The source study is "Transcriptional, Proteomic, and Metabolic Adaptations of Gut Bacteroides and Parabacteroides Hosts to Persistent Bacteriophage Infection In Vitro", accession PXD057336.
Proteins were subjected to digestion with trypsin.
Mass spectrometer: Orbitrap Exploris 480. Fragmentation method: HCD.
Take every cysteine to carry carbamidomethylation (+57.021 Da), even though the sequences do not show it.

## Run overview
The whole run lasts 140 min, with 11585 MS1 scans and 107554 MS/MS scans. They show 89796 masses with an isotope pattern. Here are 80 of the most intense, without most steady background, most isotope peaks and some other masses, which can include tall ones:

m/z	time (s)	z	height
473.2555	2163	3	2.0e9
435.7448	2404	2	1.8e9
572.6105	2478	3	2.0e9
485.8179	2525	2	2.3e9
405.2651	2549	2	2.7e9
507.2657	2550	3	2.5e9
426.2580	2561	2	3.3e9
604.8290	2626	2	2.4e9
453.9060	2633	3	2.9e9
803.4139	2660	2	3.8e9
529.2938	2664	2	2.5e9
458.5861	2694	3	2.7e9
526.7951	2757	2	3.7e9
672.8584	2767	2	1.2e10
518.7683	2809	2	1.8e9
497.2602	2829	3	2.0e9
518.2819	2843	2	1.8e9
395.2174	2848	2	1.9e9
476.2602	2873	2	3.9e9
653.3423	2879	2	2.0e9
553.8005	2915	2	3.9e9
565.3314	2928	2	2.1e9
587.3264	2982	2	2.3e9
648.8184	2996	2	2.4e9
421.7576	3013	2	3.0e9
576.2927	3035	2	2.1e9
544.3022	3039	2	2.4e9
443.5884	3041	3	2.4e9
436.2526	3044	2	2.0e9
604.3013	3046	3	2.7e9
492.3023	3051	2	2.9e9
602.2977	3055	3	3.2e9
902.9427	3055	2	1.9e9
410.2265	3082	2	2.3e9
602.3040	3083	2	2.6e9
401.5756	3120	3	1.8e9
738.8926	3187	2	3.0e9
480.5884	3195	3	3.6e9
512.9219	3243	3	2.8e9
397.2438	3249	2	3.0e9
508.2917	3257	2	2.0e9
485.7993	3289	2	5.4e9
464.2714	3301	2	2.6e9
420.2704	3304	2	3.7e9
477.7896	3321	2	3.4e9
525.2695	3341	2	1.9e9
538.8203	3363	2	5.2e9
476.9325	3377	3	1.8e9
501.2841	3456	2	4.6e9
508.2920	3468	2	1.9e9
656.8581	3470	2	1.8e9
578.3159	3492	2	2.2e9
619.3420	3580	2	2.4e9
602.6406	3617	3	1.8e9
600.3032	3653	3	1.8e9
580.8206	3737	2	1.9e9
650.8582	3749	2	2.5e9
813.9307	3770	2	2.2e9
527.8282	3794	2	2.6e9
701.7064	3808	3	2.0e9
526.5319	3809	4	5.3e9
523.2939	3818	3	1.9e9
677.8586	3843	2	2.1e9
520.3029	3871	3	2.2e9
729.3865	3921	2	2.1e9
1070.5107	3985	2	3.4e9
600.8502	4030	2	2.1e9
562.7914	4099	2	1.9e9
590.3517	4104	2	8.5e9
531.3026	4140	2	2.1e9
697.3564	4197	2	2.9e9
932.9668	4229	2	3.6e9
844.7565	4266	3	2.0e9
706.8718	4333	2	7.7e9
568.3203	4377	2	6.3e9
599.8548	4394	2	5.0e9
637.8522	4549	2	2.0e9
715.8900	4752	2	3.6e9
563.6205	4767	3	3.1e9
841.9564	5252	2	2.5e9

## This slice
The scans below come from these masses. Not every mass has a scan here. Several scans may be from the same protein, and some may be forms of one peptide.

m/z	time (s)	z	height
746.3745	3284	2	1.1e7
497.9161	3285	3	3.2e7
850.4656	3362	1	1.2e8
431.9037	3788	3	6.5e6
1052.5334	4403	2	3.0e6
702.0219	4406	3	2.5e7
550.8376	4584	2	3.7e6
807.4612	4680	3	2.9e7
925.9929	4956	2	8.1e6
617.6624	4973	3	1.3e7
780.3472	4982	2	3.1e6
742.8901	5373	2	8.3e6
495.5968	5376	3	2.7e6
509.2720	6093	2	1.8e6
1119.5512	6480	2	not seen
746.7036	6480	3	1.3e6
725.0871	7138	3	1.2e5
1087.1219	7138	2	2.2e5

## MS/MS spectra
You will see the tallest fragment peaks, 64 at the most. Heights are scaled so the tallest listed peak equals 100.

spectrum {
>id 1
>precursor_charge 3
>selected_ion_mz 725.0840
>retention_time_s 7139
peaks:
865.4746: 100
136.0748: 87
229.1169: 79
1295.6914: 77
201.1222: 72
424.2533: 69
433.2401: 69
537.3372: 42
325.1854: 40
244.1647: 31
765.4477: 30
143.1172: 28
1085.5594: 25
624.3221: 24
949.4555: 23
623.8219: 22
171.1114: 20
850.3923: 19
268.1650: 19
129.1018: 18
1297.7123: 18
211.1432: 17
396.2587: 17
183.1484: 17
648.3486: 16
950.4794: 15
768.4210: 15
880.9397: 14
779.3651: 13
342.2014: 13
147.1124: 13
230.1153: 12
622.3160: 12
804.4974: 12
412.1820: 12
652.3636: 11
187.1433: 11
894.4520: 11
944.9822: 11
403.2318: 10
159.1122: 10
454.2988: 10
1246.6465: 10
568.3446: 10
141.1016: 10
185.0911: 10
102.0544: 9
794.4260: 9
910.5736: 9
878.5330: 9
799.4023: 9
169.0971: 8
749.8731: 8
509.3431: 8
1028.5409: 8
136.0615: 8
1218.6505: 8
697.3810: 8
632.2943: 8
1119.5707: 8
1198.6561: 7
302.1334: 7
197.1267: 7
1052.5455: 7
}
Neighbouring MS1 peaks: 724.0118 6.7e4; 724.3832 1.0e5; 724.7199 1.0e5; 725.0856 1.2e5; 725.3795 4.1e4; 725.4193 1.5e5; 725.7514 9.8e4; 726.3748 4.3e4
Candidate: DIIPLNVIPIGYPAENPLPK
Chance of being right: 0.99
Source protein: FMN-binding protein (DWZ32_08655, A0AB37MCP0, Bacteroides intestinalis)
Annotation: 865.47 y(8); 136.07 imm Y; 229.12 b(2); 1295.69 y(12); 201.12 a(2); 424.25 internal PLNV; 433.24 y(8)++; 537.34 internal PLNVI; 325.19 internal PLN; 244.16 y(2); 765.45 b(7); 143.12 internal IG-CO; 1085.56 y(10); 171.11 internal IG; 268.17 internal PIG; 129.10 y(1)-H2O; 211.14 internal IP; 183.15 internal IP-CO; 648.35 y(12)++; 768.42 y(7); 342.20 b(3); 147.11 y(1); 622.32 internal PAENPL; 412.18 internal PAEN; 454.30 y(4); 568.34 y(5); 141.10 internal PA-CO; 102.05 imm E; 878.53 b(8); 169.10 internal PA; 1028.54 y(9); 697.38 y(6); 1198.66 y(11)

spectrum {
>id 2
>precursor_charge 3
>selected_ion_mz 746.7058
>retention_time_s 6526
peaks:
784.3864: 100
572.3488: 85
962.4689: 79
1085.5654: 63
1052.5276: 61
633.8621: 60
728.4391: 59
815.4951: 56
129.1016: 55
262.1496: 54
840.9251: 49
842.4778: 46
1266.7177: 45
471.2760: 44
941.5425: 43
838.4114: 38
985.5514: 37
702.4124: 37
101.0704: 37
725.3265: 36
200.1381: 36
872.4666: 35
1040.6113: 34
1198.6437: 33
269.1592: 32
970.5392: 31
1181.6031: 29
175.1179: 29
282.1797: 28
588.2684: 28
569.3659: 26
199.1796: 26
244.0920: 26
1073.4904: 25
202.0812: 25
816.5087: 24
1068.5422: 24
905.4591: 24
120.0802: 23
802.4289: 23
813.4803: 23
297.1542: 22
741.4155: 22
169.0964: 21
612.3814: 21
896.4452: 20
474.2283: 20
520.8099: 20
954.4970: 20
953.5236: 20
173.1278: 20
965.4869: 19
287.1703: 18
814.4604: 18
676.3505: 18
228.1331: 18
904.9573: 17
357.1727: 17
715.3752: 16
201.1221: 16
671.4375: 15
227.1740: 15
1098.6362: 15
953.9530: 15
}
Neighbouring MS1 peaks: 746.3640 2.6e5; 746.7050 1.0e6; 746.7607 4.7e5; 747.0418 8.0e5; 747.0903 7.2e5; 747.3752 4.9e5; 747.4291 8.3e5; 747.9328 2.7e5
Candidate: GGSIDQISEAVETILHNPDSR
Chance of being right: 0.99
Source protein: Thymidylate synthase (thyA2, A0A6N2R713, Bacteroides intestinalis)
Annotation: 784.39 y(14)++; 962.47 y(17)++; 262.15 y(2); 840.93 y(15)++; 838.41 y(7); 101.07 imm Q; 725.33 y(6); 175.12 y(1); 588.27 y(5); 202.08 b(3); 905.46 y(16)++ isotope; 297.15 b(4)-H2O; 896.45 y(16)-NH3++; 474.23 y(4); 676.35 y(12)++; 904.96 y(16)++; 357.17 internal IDQ; 953.95 y(17)-NH3++
Apparently also in the isolation window: ILKVDPFQVLDQNGVGQLVR, 3+, precursor 746.76. Ions: 227.17 b(2); 569.37 b(5); 572.35 y(5); 728.44 y(7); 813.48 b(7); 842.48 y(8); 941.54 b(8); 970.54 y(9); 1040.61 b(9); 1085.57 y(10); 1198.64 y(11)

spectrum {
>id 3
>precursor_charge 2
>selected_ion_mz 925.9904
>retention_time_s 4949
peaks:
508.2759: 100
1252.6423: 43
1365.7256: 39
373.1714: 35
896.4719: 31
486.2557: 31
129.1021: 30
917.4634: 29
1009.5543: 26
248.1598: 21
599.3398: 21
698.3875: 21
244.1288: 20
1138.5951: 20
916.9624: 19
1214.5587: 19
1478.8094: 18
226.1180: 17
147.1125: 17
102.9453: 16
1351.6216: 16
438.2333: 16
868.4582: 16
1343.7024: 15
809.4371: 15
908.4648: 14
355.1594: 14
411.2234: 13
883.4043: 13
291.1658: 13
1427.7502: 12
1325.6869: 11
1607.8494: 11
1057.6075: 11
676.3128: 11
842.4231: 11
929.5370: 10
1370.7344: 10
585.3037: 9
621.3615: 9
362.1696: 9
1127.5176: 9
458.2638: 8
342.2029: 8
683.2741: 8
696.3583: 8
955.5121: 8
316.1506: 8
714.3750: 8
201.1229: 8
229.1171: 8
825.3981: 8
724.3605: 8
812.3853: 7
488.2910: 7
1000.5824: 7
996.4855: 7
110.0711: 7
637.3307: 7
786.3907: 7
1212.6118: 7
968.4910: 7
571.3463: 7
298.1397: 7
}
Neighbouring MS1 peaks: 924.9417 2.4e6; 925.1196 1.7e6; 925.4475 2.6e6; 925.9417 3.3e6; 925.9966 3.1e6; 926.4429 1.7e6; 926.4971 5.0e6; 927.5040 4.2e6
Candidate: DKEILNELSSTLPYTK
Chance of being right: 0.99
Source protein: FMN-binding protein (DWZ32_08655, A0AB37MCP0, Bacteroides intestinalis)
Annotation: 508.28 y(4); 1252.64 y(11); 1365.73 y(12); 373.17 b(3); 896.47 y(8); 486.26 b(4); 129.10 y(1)-H2O; 1009.55 y(9); 248.16 y(2); 599.34 b(5); 244.13 b(2); 1138.60 y(10); 1478.81 y(13); 226.12 b(2)-H2O; 147.11 y(1); 1343.70 b(12); 809.44 y(7); 355.16 b(3)-H2O; 411.22 y(3); 1325.69 b(12)-H2O; 1607.85 y(14); 842.42 b(7); 621.36 y(5); 362.17 internal PYT; 458.26 a(4); 696.36 b(6)-NH3; 955.51 b(8); 201.12 internal LS; 825.40 b(7)-NH3; 1212.61 b(11)-H2O; 571.35 a(5)

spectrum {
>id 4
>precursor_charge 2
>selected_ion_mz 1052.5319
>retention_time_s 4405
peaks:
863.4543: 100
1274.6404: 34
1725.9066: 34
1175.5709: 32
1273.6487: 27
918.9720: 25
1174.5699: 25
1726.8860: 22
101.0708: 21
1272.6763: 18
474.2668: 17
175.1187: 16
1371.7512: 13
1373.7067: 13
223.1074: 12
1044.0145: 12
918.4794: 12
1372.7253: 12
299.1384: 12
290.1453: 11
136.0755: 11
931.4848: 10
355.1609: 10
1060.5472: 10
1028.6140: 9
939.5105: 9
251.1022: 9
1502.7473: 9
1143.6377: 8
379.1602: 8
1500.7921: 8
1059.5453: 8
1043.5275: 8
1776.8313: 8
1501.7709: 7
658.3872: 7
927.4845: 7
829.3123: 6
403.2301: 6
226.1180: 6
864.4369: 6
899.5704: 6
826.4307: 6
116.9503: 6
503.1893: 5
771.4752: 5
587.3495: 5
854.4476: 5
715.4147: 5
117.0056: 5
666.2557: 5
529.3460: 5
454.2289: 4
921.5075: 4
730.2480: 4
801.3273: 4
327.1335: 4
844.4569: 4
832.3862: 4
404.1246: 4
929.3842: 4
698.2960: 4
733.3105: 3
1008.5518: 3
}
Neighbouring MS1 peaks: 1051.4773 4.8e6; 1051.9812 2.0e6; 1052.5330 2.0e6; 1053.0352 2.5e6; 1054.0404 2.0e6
Candidate: SYQPQEVEDEKIEQLLR
Chance of being right: 0.99
Source protein: FMN-binding protein (DWZ32_08655, A0AB37MCP0, Bacteroides intestinalis)
Annotation: 863.45 y(14)++; 1725.91 y(14); 918.97 y(15)-NH3++; 101.07 imm Q; 1272.68 y(10); 175.12 y(1); 1371.75 y(11); 223.11 a(2); 1044.01 p-NH3++; 918.48 y(15)-H2O++; 136.08 imm Y; 355.16 internal PQE; 1028.61 y(8); 251.10 b(2); 1143.64 y(9); 379.16 b(3); 1500.79 y(12); 1043.53 p-H2O++; 658.39 y(5); 927.48 y(15)++; 226.12 internal QP; 899.57 y(7); 771.48 y(6); 854.45 y(14)-H2O++; 529.35 y(4); 454.23 internal PQEV; 832.39 b(7); 698.30 internal PQEVED; 733.31 b(6)
Apparently also in the isolation window: YYGGCEVVDQSEQIAIDR, 2+, precursor 1051.48. Ions: 290.15 y(2); 327.13 b(2); 403.23 y(3); 474.27 y(4); 587.35 y(5); 715.41 y(6); 730.25 b(6); 844.46 y(7); 931.48 y(8); 1059.55 y(9); 1174.57 y(10)

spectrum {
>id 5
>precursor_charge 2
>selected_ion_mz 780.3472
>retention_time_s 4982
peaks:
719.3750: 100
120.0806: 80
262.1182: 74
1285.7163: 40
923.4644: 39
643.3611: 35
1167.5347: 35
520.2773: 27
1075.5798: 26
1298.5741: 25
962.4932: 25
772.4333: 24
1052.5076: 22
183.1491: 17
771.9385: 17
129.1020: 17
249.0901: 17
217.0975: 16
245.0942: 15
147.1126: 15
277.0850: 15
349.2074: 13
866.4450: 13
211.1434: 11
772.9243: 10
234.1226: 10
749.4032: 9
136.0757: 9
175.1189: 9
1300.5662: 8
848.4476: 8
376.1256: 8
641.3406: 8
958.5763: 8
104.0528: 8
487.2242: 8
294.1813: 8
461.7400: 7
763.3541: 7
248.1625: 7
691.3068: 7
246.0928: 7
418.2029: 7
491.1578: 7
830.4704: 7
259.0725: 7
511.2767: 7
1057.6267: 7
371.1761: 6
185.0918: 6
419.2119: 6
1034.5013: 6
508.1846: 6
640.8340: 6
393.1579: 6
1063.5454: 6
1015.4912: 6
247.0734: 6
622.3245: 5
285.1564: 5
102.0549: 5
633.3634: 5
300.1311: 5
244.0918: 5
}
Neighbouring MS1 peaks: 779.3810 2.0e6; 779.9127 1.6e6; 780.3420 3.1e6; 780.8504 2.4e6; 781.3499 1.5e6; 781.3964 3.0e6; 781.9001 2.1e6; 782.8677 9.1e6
Candidate: FNMDEGFPCLTTK
Chance of being right: 0.99
Source protein: Thymidylate synthase (thyA2, A0A6N2R713, Bacteroides intestinalis)
Annotation: 719.38 y(6); 120.08 imm F; 262.12 b(2); 923.46 y(8); 1167.53 y(10); 1298.57 y(11); 1052.51 y(9); 129.10 y(1)-H2O; 245.09 b(2)-NH3; 147.11 y(1); 349.21 y(3); 866.45 y(7); 234.12 a(2); 104.05 imm M; 248.16 y(2); 246.09 internal NM; 491.16 b(4)-NH3; 371.18 internal PCL; 1034.50 y(9)-H2O; 508.18 b(4); 393.16 b(3); 247.07 internal MD; 622.32 y(5); 102.05 imm E

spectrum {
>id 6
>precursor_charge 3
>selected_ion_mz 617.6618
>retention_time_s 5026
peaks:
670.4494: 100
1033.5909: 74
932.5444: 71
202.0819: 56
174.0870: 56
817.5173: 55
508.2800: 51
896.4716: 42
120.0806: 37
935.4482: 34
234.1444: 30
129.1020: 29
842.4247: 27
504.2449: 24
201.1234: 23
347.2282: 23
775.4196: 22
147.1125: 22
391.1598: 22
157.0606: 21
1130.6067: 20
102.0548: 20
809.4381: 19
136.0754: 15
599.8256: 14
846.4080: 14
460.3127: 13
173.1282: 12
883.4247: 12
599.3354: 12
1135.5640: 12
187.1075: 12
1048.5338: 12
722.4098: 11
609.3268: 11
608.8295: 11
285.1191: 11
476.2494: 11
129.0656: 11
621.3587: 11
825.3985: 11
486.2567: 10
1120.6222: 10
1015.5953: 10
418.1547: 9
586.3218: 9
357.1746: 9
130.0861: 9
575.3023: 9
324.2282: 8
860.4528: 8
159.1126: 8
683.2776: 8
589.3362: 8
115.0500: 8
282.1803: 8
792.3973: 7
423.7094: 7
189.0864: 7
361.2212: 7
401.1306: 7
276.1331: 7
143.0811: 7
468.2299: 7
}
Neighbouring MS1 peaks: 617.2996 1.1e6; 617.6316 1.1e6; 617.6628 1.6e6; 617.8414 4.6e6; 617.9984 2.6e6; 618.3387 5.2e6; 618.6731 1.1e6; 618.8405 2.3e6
Same neutral mass as scan 3, in a different charge state. Shared peaks include scan 3's b(4), b(5), b(7), y(1), y(4), y(5), y(7) and y(8).
Candidate: DKEILNELSSTLPYTK
Chance of being right: 0.99
Source protein: FMN-binding protein (DWZ32_08655, A0AB37MCP0, Bacteroides intestinalis)
Annotation: 508.28 y(4); 896.47 y(8); 129.10 y(1)-H2O; 842.42 b(7); 147.11 y(1); 102.05 imm E; 809.44 y(7); 136.08 imm Y; 599.34 b(5); 722.41 y(6); 621.36 y(5); 825.40 b(7)-NH3; 486.26 b(4); 130.09 y(1)-NH3
Apparently also in the isolation window: NSTDFPLLLSK, 2+, precursor 617.84. Ions: 202.08 b(2); 234.14 y(2); 347.23 y(3); 418.15 b(4); 460.31 y(4); 670.45 y(6); 817.52 y(7); 932.54 y(8); 1033.59 y(9); 1120.62 y(10)

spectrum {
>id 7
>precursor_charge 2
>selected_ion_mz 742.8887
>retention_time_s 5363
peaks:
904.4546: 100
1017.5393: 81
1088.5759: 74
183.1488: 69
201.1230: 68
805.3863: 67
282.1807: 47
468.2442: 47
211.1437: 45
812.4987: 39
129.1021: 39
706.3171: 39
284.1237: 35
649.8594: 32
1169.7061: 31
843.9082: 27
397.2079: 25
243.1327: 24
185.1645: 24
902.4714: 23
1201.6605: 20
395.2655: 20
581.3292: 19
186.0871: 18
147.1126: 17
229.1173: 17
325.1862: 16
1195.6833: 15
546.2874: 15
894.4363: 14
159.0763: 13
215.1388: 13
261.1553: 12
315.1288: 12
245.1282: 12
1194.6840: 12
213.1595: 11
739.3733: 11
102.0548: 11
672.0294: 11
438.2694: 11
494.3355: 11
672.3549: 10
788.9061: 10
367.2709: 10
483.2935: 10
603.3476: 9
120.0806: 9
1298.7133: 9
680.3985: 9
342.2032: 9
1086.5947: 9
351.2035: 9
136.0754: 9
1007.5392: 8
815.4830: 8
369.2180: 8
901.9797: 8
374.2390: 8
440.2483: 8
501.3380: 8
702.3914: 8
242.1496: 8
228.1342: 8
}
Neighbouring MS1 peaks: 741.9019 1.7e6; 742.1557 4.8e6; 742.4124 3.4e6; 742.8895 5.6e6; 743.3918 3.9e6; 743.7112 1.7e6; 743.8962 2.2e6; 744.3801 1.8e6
Candidate: DAPLAIVVCGDLNK
Chance of being right: 0.99
Source protein: FMN-binding protein (DWZ32_08655, A0AB37MCP0, Bacteroides intestinalis)
Annotation: 904.45 y(8); 1017.54 y(9); 1088.58 y(10); 183.15 internal PL-CO; 201.12 internal DL-CO; 805.39 y(7); 282.18 internal APL; 468.24 b(5); 211.14 internal PL; 129.10 y(1)-H2O; 706.32 y(6); 284.12 b(3); 649.86 y(12)++; 397.21 b(4); 185.16 internal IV-CO; 1201.66 y(11); 395.27 internal PLAI; 581.33 b(6); 147.11 y(1); 229.12 internal DL; 546.29 y(5); 159.08 a(2); 261.16 y(2); 213.16 internal IV; 494.34 internal PLAIV; 1298.71 y(12); 680.40 b(7); 374.24 y(3); 440.25 a(5); 228.13 internal LN

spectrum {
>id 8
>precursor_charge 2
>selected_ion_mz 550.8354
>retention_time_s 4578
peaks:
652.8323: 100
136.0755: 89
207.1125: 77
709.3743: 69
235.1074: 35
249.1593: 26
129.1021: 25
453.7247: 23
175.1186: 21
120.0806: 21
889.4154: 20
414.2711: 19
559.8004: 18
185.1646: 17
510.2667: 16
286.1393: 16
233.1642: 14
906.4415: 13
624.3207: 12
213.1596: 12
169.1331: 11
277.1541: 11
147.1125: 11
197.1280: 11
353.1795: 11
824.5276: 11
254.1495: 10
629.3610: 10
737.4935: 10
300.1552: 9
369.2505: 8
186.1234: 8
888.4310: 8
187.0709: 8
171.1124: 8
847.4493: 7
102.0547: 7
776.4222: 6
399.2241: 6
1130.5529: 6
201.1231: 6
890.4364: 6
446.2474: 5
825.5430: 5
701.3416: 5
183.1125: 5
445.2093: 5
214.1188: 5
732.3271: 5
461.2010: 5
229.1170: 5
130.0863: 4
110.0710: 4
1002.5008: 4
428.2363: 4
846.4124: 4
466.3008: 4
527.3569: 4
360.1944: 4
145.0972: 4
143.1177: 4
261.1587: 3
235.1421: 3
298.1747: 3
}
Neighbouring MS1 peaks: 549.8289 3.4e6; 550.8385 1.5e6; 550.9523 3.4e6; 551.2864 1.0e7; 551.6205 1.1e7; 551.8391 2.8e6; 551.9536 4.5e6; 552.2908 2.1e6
Candidate: LYSPLIPAVK
Chance of being right: 0.90
Source protein: UPF0033 domain-containing protein (HMPREF2531_00866, A0A139LSJ4, Bacteroides intestinalis)
Annotation: 136.08 imm Y; 249.16 a(2); 129.10 y(1)-H2O; 414.27 y(4); 277.15 b(2); 147.11 y(1); 824.53 y(8); 737.49 y(7); 369.25 y(7)++; 130.09 y(1)-NH3; 527.36 y(5); 298.17 internal SPL

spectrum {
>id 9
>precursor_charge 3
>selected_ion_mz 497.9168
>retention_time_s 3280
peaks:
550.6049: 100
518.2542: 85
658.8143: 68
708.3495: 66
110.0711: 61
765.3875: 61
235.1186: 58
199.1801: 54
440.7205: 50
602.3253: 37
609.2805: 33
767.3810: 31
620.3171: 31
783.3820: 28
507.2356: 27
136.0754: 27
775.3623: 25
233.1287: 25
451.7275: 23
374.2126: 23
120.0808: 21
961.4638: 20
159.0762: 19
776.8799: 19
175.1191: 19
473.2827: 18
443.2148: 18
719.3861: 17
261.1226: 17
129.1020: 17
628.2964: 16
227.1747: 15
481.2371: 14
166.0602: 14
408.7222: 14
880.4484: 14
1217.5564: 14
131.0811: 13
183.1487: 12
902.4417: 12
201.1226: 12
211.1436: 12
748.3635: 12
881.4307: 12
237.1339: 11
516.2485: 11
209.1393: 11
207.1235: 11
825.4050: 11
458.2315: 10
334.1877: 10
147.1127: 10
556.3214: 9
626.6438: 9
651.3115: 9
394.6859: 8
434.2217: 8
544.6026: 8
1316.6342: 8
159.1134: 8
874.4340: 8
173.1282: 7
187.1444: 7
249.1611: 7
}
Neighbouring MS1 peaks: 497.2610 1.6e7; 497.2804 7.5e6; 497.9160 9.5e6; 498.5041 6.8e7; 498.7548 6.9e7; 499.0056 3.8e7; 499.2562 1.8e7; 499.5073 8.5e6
Candidate: TGTGTISVFGHQMR
Chance of being right: 0.99
Source protein: Thymidylate synthase (thyA2, A0A6N2R713, Bacteroides intestinalis)
Annotation: 110.07 imm H; 775.36 y(6); 120.08 imm F; 961.46 y(8); 159.08 b(2); 175.12 y(1); 628.30 y(5); 481.24 y(8)++; 131.08 a(2); 434.22 y(3); 1316.63 y(12)-NH3; 874.43 y(7)
Apparently also in the isolation window: ILDPHVVGEEHYEVAQR, 4+, precursor 498.50. Ions: 227.17 b(2); 374.21 y(3); 473.28 y(4); 602.33 y(5); 765.39 y(6); 902.44 y(7); 1217.56 y(10)

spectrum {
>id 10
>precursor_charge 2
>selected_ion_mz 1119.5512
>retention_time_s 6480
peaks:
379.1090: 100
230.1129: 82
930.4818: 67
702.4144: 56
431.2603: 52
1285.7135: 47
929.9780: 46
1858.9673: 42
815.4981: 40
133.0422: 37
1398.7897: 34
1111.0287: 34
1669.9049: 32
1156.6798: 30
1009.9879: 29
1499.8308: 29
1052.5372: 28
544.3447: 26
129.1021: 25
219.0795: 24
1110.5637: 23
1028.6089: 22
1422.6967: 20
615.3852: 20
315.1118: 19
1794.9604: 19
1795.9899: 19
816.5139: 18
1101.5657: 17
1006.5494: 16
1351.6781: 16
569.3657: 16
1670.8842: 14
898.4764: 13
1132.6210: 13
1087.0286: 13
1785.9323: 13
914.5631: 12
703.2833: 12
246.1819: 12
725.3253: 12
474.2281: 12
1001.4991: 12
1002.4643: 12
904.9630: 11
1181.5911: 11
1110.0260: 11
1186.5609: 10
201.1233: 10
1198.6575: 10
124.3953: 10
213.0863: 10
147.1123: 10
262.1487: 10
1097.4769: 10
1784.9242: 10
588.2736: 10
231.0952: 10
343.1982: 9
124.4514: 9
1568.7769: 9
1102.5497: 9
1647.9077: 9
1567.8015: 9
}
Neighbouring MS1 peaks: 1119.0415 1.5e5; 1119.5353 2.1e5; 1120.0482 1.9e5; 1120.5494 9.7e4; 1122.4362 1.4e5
The same neutral mass as scan 2, at another charge. The peaks in common include scan 2's y(2), y(4), y(5), y(6) and y(16)++.
Candidate: GGSIDQISEAVETILHNPDSR
Chance of being right: 0.90
Source protein: Thymidylate synthase (thyA2, A0A6N2R713, Bacteroides intestinalis)
Annotation: 1111.03 p-NH3++; 1052.54 y(9); 1110.56 p-H2O++; 1351.68 y(12); 725.33 y(6); 474.23 y(4); 904.96 y(16)++; 1181.59 y(10); 1186.56 b(12); 262.15 y(2); 588.27 y(5); 1567.80 y(14)
Apparently also in the isolation window: M[+15.9949]ACPDM[+15.9949]TLEQNVLSALGQVK, 2+, precursor 1119.04. Ions: 147.11 y(1); 219.08 b(2); 246.18 y(2); 379.11 b(3); 431.26 y(4); 544.34 y(5); 615.39 y(6); 702.41 y(7); 815.50 y(8); 914.56 y(9); 1028.61 y(10); 1285.71 y(12); 1398.79 y(13); 1499.83 y(14)

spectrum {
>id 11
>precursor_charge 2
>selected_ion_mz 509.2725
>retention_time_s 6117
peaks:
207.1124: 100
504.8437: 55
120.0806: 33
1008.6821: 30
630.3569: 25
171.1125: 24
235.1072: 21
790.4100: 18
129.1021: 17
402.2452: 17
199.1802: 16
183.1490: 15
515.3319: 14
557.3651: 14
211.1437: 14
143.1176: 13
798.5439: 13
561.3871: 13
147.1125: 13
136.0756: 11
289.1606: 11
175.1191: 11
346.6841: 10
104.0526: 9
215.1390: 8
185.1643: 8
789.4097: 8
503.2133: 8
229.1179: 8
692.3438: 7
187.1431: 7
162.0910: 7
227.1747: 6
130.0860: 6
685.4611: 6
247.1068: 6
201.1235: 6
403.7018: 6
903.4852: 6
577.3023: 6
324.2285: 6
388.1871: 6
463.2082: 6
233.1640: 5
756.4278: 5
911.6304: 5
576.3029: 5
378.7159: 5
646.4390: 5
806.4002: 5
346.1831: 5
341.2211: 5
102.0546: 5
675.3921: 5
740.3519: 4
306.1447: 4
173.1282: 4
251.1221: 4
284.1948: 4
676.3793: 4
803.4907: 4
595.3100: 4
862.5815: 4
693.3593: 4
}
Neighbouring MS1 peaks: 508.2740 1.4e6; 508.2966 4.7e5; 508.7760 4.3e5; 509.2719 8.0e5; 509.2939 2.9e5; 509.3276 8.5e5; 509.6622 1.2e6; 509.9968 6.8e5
Candidate: [-17.0265]-QYLDLLNR
Chance of being right: 0.90
Source protein: Thymidylate synthase (thyA2, A0A6N2R713, Bacteroides intestinalis)
Annotation: 630.36 y(5); 402.25 y(3); 515.33 y(4); 136.08 imm Y; 289.16 y(2); 175.12 y(1); 503.21 b(4); 247.11 a(2); 388.19 b(3)
Apparently also in the isolation window: SFAVLPILKPSLLK, 3+, precursor 509.33. Ions: 147.11 y(1); 235.11 b(2); 306.14 b(3); 557.37 y(5); 685.46 y(6); 798.54 y(7); 911.63 y(8); 1008.68 y(9)

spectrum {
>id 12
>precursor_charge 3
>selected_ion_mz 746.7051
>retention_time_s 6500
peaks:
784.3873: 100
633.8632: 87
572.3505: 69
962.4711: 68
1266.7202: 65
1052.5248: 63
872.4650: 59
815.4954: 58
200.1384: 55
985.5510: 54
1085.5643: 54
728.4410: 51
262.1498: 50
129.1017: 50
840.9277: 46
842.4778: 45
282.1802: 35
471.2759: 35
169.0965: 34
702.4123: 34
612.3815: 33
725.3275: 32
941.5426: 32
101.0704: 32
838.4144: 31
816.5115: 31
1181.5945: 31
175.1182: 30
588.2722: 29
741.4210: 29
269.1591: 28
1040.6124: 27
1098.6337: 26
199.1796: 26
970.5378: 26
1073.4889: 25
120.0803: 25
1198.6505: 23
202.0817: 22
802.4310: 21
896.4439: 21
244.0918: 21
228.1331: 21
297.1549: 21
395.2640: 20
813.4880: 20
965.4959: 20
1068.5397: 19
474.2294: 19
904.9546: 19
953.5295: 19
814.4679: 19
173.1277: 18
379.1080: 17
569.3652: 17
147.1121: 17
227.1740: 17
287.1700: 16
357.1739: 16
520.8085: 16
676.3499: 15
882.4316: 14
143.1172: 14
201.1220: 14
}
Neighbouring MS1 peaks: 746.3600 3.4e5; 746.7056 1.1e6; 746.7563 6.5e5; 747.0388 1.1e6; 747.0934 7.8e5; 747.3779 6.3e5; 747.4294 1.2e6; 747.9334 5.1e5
The same precursor as scan 2 and at about the same time. The peaks in common include scan 2's y(5), y(6), y(7), y(12)++, y(14)++, y(15)++, y(16)++ and y(17)++.
Candidate: GGSIDQISEAVETILHNPDSR
Chance of being right: 0.99
Source protein: Thymidylate synthase (thyA2, A0A6N2R713, Bacteroides intestinalis)
Annotation: 784.39 y(14)++; 962.47 y(17)++; 262.15 y(2); 840.93 y(15)++; 725.33 y(6); 101.07 imm Q; 838.41 y(7); 1181.59 y(10); 175.12 y(1); 588.27 y(5); 202.08 b(3); 896.44 y(16)-NH3++; 297.15 b(4)-H2O; 474.23 y(4); 904.95 y(16)++; 357.17 internal IDQ; 676.35 y(12)++
Apparently also in the isolation window: ILKVDPFQVLDQNGVGQLVR, 3+, precursor 746.76. Ions: 227.17 b(2); 569.37 b(5); 572.35 y(5); 728.44 y(7); 813.49 b(7); 842.48 y(8); 941.54 b(8); 970.54 y(9); 1040.61 b(9); 1085.56 y(10); 1198.65 y(11)

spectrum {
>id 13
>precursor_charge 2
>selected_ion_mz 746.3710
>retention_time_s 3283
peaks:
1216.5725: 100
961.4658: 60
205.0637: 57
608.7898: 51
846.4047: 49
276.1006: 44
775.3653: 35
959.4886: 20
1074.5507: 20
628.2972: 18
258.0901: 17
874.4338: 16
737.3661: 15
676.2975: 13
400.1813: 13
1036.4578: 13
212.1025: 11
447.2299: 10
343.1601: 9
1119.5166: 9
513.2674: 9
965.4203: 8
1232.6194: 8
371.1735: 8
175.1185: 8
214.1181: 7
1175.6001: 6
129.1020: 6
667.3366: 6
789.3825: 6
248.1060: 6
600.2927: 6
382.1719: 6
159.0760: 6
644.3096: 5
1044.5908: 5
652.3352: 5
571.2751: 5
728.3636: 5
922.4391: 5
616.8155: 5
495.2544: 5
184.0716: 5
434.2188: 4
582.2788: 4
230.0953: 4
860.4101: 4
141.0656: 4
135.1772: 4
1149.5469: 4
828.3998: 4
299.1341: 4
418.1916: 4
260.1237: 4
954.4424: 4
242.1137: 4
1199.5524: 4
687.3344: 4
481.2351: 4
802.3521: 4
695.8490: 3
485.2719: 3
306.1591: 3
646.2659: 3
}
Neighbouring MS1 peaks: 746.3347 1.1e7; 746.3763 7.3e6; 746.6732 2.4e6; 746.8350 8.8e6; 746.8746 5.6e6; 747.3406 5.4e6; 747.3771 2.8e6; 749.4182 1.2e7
Same neutral mass as scan 9, at another charge and at about the same time. Recurring here: that scan's b(2), y(1), y(3), y(5), y(6), y(7), y(8) and y(8)++.
Candidate: TGTGTISVFGHQMR
Chance of being right: 0.99
Source protein: Thymidylate synthase (thyA2, A0A6N2R713, Bacteroides intestinalis)
Annotation: 961.47 y(8); 775.37 y(6); 1074.55 y(9); 628.30 y(5); 874.43 y(7); 737.37 p-H2O++; 400.18 b(5)-H2O; 513.27 b(6)-H2O; 1232.62 y(11); 175.12 y(1); 1175.60 y(10); 667.34 y(12)++; 600.29 b(7)-H2O; 159.08 b(2); 571.28 y(4); 616.82 y(11)++; 434.22 y(3); 141.07 b(2)-H2O; 299.13 b(4)-H2O; 418.19 b(5); 260.12 b(3); 242.11 b(3)-H2O; 687.33 y(13)-NH3++; 481.24 y(8)++; 695.85 y(13)++; 306.16 y(2)
Apparently also in the isolation window: M[+15.9949]GAPCIGINDSGGAR, 2+, precursor 746.34. Ions: 205.06 b(2); 276.10 b(3); 447.23 y(5); 646.27 b(6); 676.30 y(7); 789.38 y(8); 846.40 y(9); 959.49 y(10); 1119.52 y(11); 1216.57 y(12)

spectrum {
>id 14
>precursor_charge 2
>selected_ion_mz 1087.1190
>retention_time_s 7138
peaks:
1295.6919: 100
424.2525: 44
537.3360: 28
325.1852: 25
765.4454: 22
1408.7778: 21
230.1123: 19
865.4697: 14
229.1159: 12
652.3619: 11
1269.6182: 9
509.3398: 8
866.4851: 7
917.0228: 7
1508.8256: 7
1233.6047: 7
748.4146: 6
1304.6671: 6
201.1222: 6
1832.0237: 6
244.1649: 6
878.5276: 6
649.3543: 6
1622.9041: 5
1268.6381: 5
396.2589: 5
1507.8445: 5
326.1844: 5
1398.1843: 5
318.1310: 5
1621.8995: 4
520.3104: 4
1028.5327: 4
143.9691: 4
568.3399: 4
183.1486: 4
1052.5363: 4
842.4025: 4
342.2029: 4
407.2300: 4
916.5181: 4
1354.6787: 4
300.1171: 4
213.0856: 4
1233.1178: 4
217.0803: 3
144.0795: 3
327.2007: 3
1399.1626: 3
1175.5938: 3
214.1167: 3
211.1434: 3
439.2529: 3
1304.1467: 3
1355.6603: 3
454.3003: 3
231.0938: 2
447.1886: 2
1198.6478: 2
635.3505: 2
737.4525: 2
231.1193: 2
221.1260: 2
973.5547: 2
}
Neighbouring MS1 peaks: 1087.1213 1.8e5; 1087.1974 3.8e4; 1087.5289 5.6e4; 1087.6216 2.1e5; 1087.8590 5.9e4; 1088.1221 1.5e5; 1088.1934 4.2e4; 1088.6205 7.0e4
Same neutral mass as scan 1, in a different charge state and at about the same time. The peaks in common include scan 1's b(8), y(2), y(4), y(5), y(8), y(9), y(11) and y(12).
Candidate: DIIPLNVIPIGYPAENPLPK
Chance of being right: 0.99
Source protein: FMN-binding protein (DWZ32_08655, A0AB37MCP0, Bacteroides intestinalis)
Annotation: 1295.69 y(12); 424.25 internal PLNV; 537.34 internal PLNVI; 325.19 internal PLN; 765.45 b(7); 1408.78 y(13); 865.47 y(8); 229.12 b(2); 917.02 y(17)++ isotope; 748.41 b(7)-NH3; 201.12 a(2); 1832.02 y(17); 244.16 y(2); 878.53 b(8); 649.35 b(6)-NH3; 1622.90 y(15) isotope; 1507.84 y(14); 1621.90 y(15); 1028.53 y(9); 568.34 y(5); 183.15 internal IP-CO; 342.20 b(3); 916.52 y(17)++; 327.20 internal LNV; 214.12 internal NV; 211.14 internal IP; 439.25 b(4); 454.30 y(4); 1198.65 y(11); 737.45 a(7)

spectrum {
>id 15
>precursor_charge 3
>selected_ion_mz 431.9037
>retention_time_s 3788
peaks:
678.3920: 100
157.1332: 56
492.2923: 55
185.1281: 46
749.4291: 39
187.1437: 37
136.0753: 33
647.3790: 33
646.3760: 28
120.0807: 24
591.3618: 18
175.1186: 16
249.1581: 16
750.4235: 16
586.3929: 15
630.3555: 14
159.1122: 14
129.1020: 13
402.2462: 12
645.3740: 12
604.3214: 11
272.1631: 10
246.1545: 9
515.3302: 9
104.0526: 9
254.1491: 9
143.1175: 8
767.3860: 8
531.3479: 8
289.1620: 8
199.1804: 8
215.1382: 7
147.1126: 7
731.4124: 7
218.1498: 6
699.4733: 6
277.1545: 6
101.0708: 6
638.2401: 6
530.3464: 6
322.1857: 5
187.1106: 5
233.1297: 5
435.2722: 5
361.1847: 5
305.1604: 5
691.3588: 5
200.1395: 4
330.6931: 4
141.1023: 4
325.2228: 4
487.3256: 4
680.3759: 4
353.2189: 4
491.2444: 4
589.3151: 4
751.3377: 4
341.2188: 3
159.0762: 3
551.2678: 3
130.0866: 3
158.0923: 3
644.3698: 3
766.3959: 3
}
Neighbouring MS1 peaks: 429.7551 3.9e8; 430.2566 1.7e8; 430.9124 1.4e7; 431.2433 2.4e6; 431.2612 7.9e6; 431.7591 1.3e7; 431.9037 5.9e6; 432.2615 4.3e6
Compared with scan 11, the neutral mass is about 276.16 Da heavier. Recurring here: that scan's y(1), y(2), y(3), y(4) and y(5).
Candidate: MKQYLDLLNR
Chance of being right: 0.90
Source protein: Thymidylate synthase (thyA2, A0A6N2R713, Bacteroides intestinalis)
Annotation: 136.08 imm Y; 175.12 y(1); 630.36 y(5); 402.25 y(3); 515.33 y(4); 104.05 imm M; 289.16 y(2); 101.07 imm Q; 551.27 b(4); 158.09 y(1)-NH3

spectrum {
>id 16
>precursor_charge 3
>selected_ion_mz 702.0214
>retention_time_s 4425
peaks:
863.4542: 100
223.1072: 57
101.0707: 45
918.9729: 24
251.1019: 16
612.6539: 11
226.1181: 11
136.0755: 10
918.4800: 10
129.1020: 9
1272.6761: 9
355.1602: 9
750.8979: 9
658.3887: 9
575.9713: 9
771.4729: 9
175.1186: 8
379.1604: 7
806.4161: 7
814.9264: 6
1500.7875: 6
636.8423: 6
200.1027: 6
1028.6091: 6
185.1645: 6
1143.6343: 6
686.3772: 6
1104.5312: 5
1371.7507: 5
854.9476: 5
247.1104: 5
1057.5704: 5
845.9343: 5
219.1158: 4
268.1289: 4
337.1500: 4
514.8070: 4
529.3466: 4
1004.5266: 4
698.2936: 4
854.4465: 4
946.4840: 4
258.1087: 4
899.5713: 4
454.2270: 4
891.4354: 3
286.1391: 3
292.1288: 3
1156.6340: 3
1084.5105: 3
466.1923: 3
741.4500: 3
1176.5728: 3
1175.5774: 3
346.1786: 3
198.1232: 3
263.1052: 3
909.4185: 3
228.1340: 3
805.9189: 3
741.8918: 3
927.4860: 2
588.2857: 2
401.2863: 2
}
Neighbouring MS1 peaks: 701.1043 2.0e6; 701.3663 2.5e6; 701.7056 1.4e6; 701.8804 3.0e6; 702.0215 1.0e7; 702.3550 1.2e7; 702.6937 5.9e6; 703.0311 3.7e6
Same neutral mass as scan 4, at another charge and at about the same time. Recurring here: scan 4's y(7), y(8), y(9), y(10), y(11), y(12), y(14)++ and y(15)++.
Candidate: SYQPQEVEDEKIEQLLR
Chance of being right: 0.99
Source protein: FMN-binding protein (DWZ32_08655, A0AB37MCP0, Bacteroides intestinalis)
Annotation: 863.45 y(14)++; 223.11 a(2); 101.07 imm Q; 918.97 y(15)-NH3++; 251.10 b(2); 226.12 internal QP; 136.08 imm Y; 918.48 y(15)-H2O++; 1272.68 y(10); 355.16 internal PQE; 750.90 y(12)++; 658.39 y(5); 575.97 y(14)+++; 771.47 y(6); 175.12 y(1); 379.16 b(3); 806.42 y(13)-NH3++; 814.93 y(13)++; 1500.79 y(12); 636.84 y(10)++; 1028.61 y(8); 1143.63 y(9); 686.38 y(11)++; 1371.75 y(11); 854.95 y(14)-NH3++; 337.15 internal PQE-H2O; 514.81 y(8)++; 529.35 y(4); 698.29 internal PQEVED; 854.45 y(14)-H2O++; 258.11 internal QE; 899.57 y(7); 454.23 internal PQEV; 292.13 internal YQ; 198.12 internal QP-CO; 805.92 y(13)-H2O++; 741.89 y(12)-H2O++; 927.49 y(15)++; 401.29 y(3)

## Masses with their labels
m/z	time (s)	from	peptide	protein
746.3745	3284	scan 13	TGTGTISVFGHQMR	thyA2
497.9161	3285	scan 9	TGTGTISVFGHQMR	thyA2
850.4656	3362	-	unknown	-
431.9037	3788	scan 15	MKQYLDLLNR	thyA2
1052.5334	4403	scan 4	SYQPQEVEDEKIEQLLR	FMN-binding protein (A0AB37MCP0)
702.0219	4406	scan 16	SYQPQEVEDEKIEQLLR	FMN-binding protein (A0AB37MCP0)
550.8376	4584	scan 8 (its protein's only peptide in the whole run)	LYSPLIPAVK	UPF0033 domain-containing protein (A0A139LSJ4) (rests on one peptide)
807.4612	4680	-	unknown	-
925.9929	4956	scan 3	DKEILNELSSTLPYTK	FMN-binding protein (A0AB37MCP0)
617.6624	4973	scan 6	DKEILNELSSTLPYTK	FMN-binding protein (A0AB37MCP0)
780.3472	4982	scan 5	FNMDEGFPCLTTK	thyA2
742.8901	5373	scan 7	DAPLAIVVCGDLNK	FMN-binding protein (A0AB37MCP0)
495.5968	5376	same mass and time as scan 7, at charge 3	DAPLAIVVCGDLNK	FMN-binding protein (A0AB37MCP0)
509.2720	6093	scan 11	[-17.0265]-QYLDLLNR	thyA2
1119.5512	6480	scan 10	GGSIDQISEAVETILHNPDSR	thyA2
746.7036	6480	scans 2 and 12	GGSIDQISEAVETILHNPDSR	thyA2
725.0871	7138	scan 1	DIIPLNVIPIGYPAENPLPK	FMN-binding protein (A0AB37MCP0)
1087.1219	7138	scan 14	DIIPLNVIPIGYPAENPLPK	FMN-binding protein (A0AB37MCP0)

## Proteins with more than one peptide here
- Scans 1, 3, 4, 6, 7, 14 and 16: 4 peptides of FMN-binding protein (DWZ32_08655, A0AB37MCP0, Bacteroides intestinalis). These scans cover residues 252-268, 289-304, 308-321 and 377-396 of its 413 residues.
- Scans 2, 5, 9, 10, 11, 12, 13 and 15: 5 peptides of Thymidylate synthase (thyA2, A0A6N2R713, Bacteroides intestinalis). These scans cover residues 1-10, 22-48 and 106-126 of its 264 residues.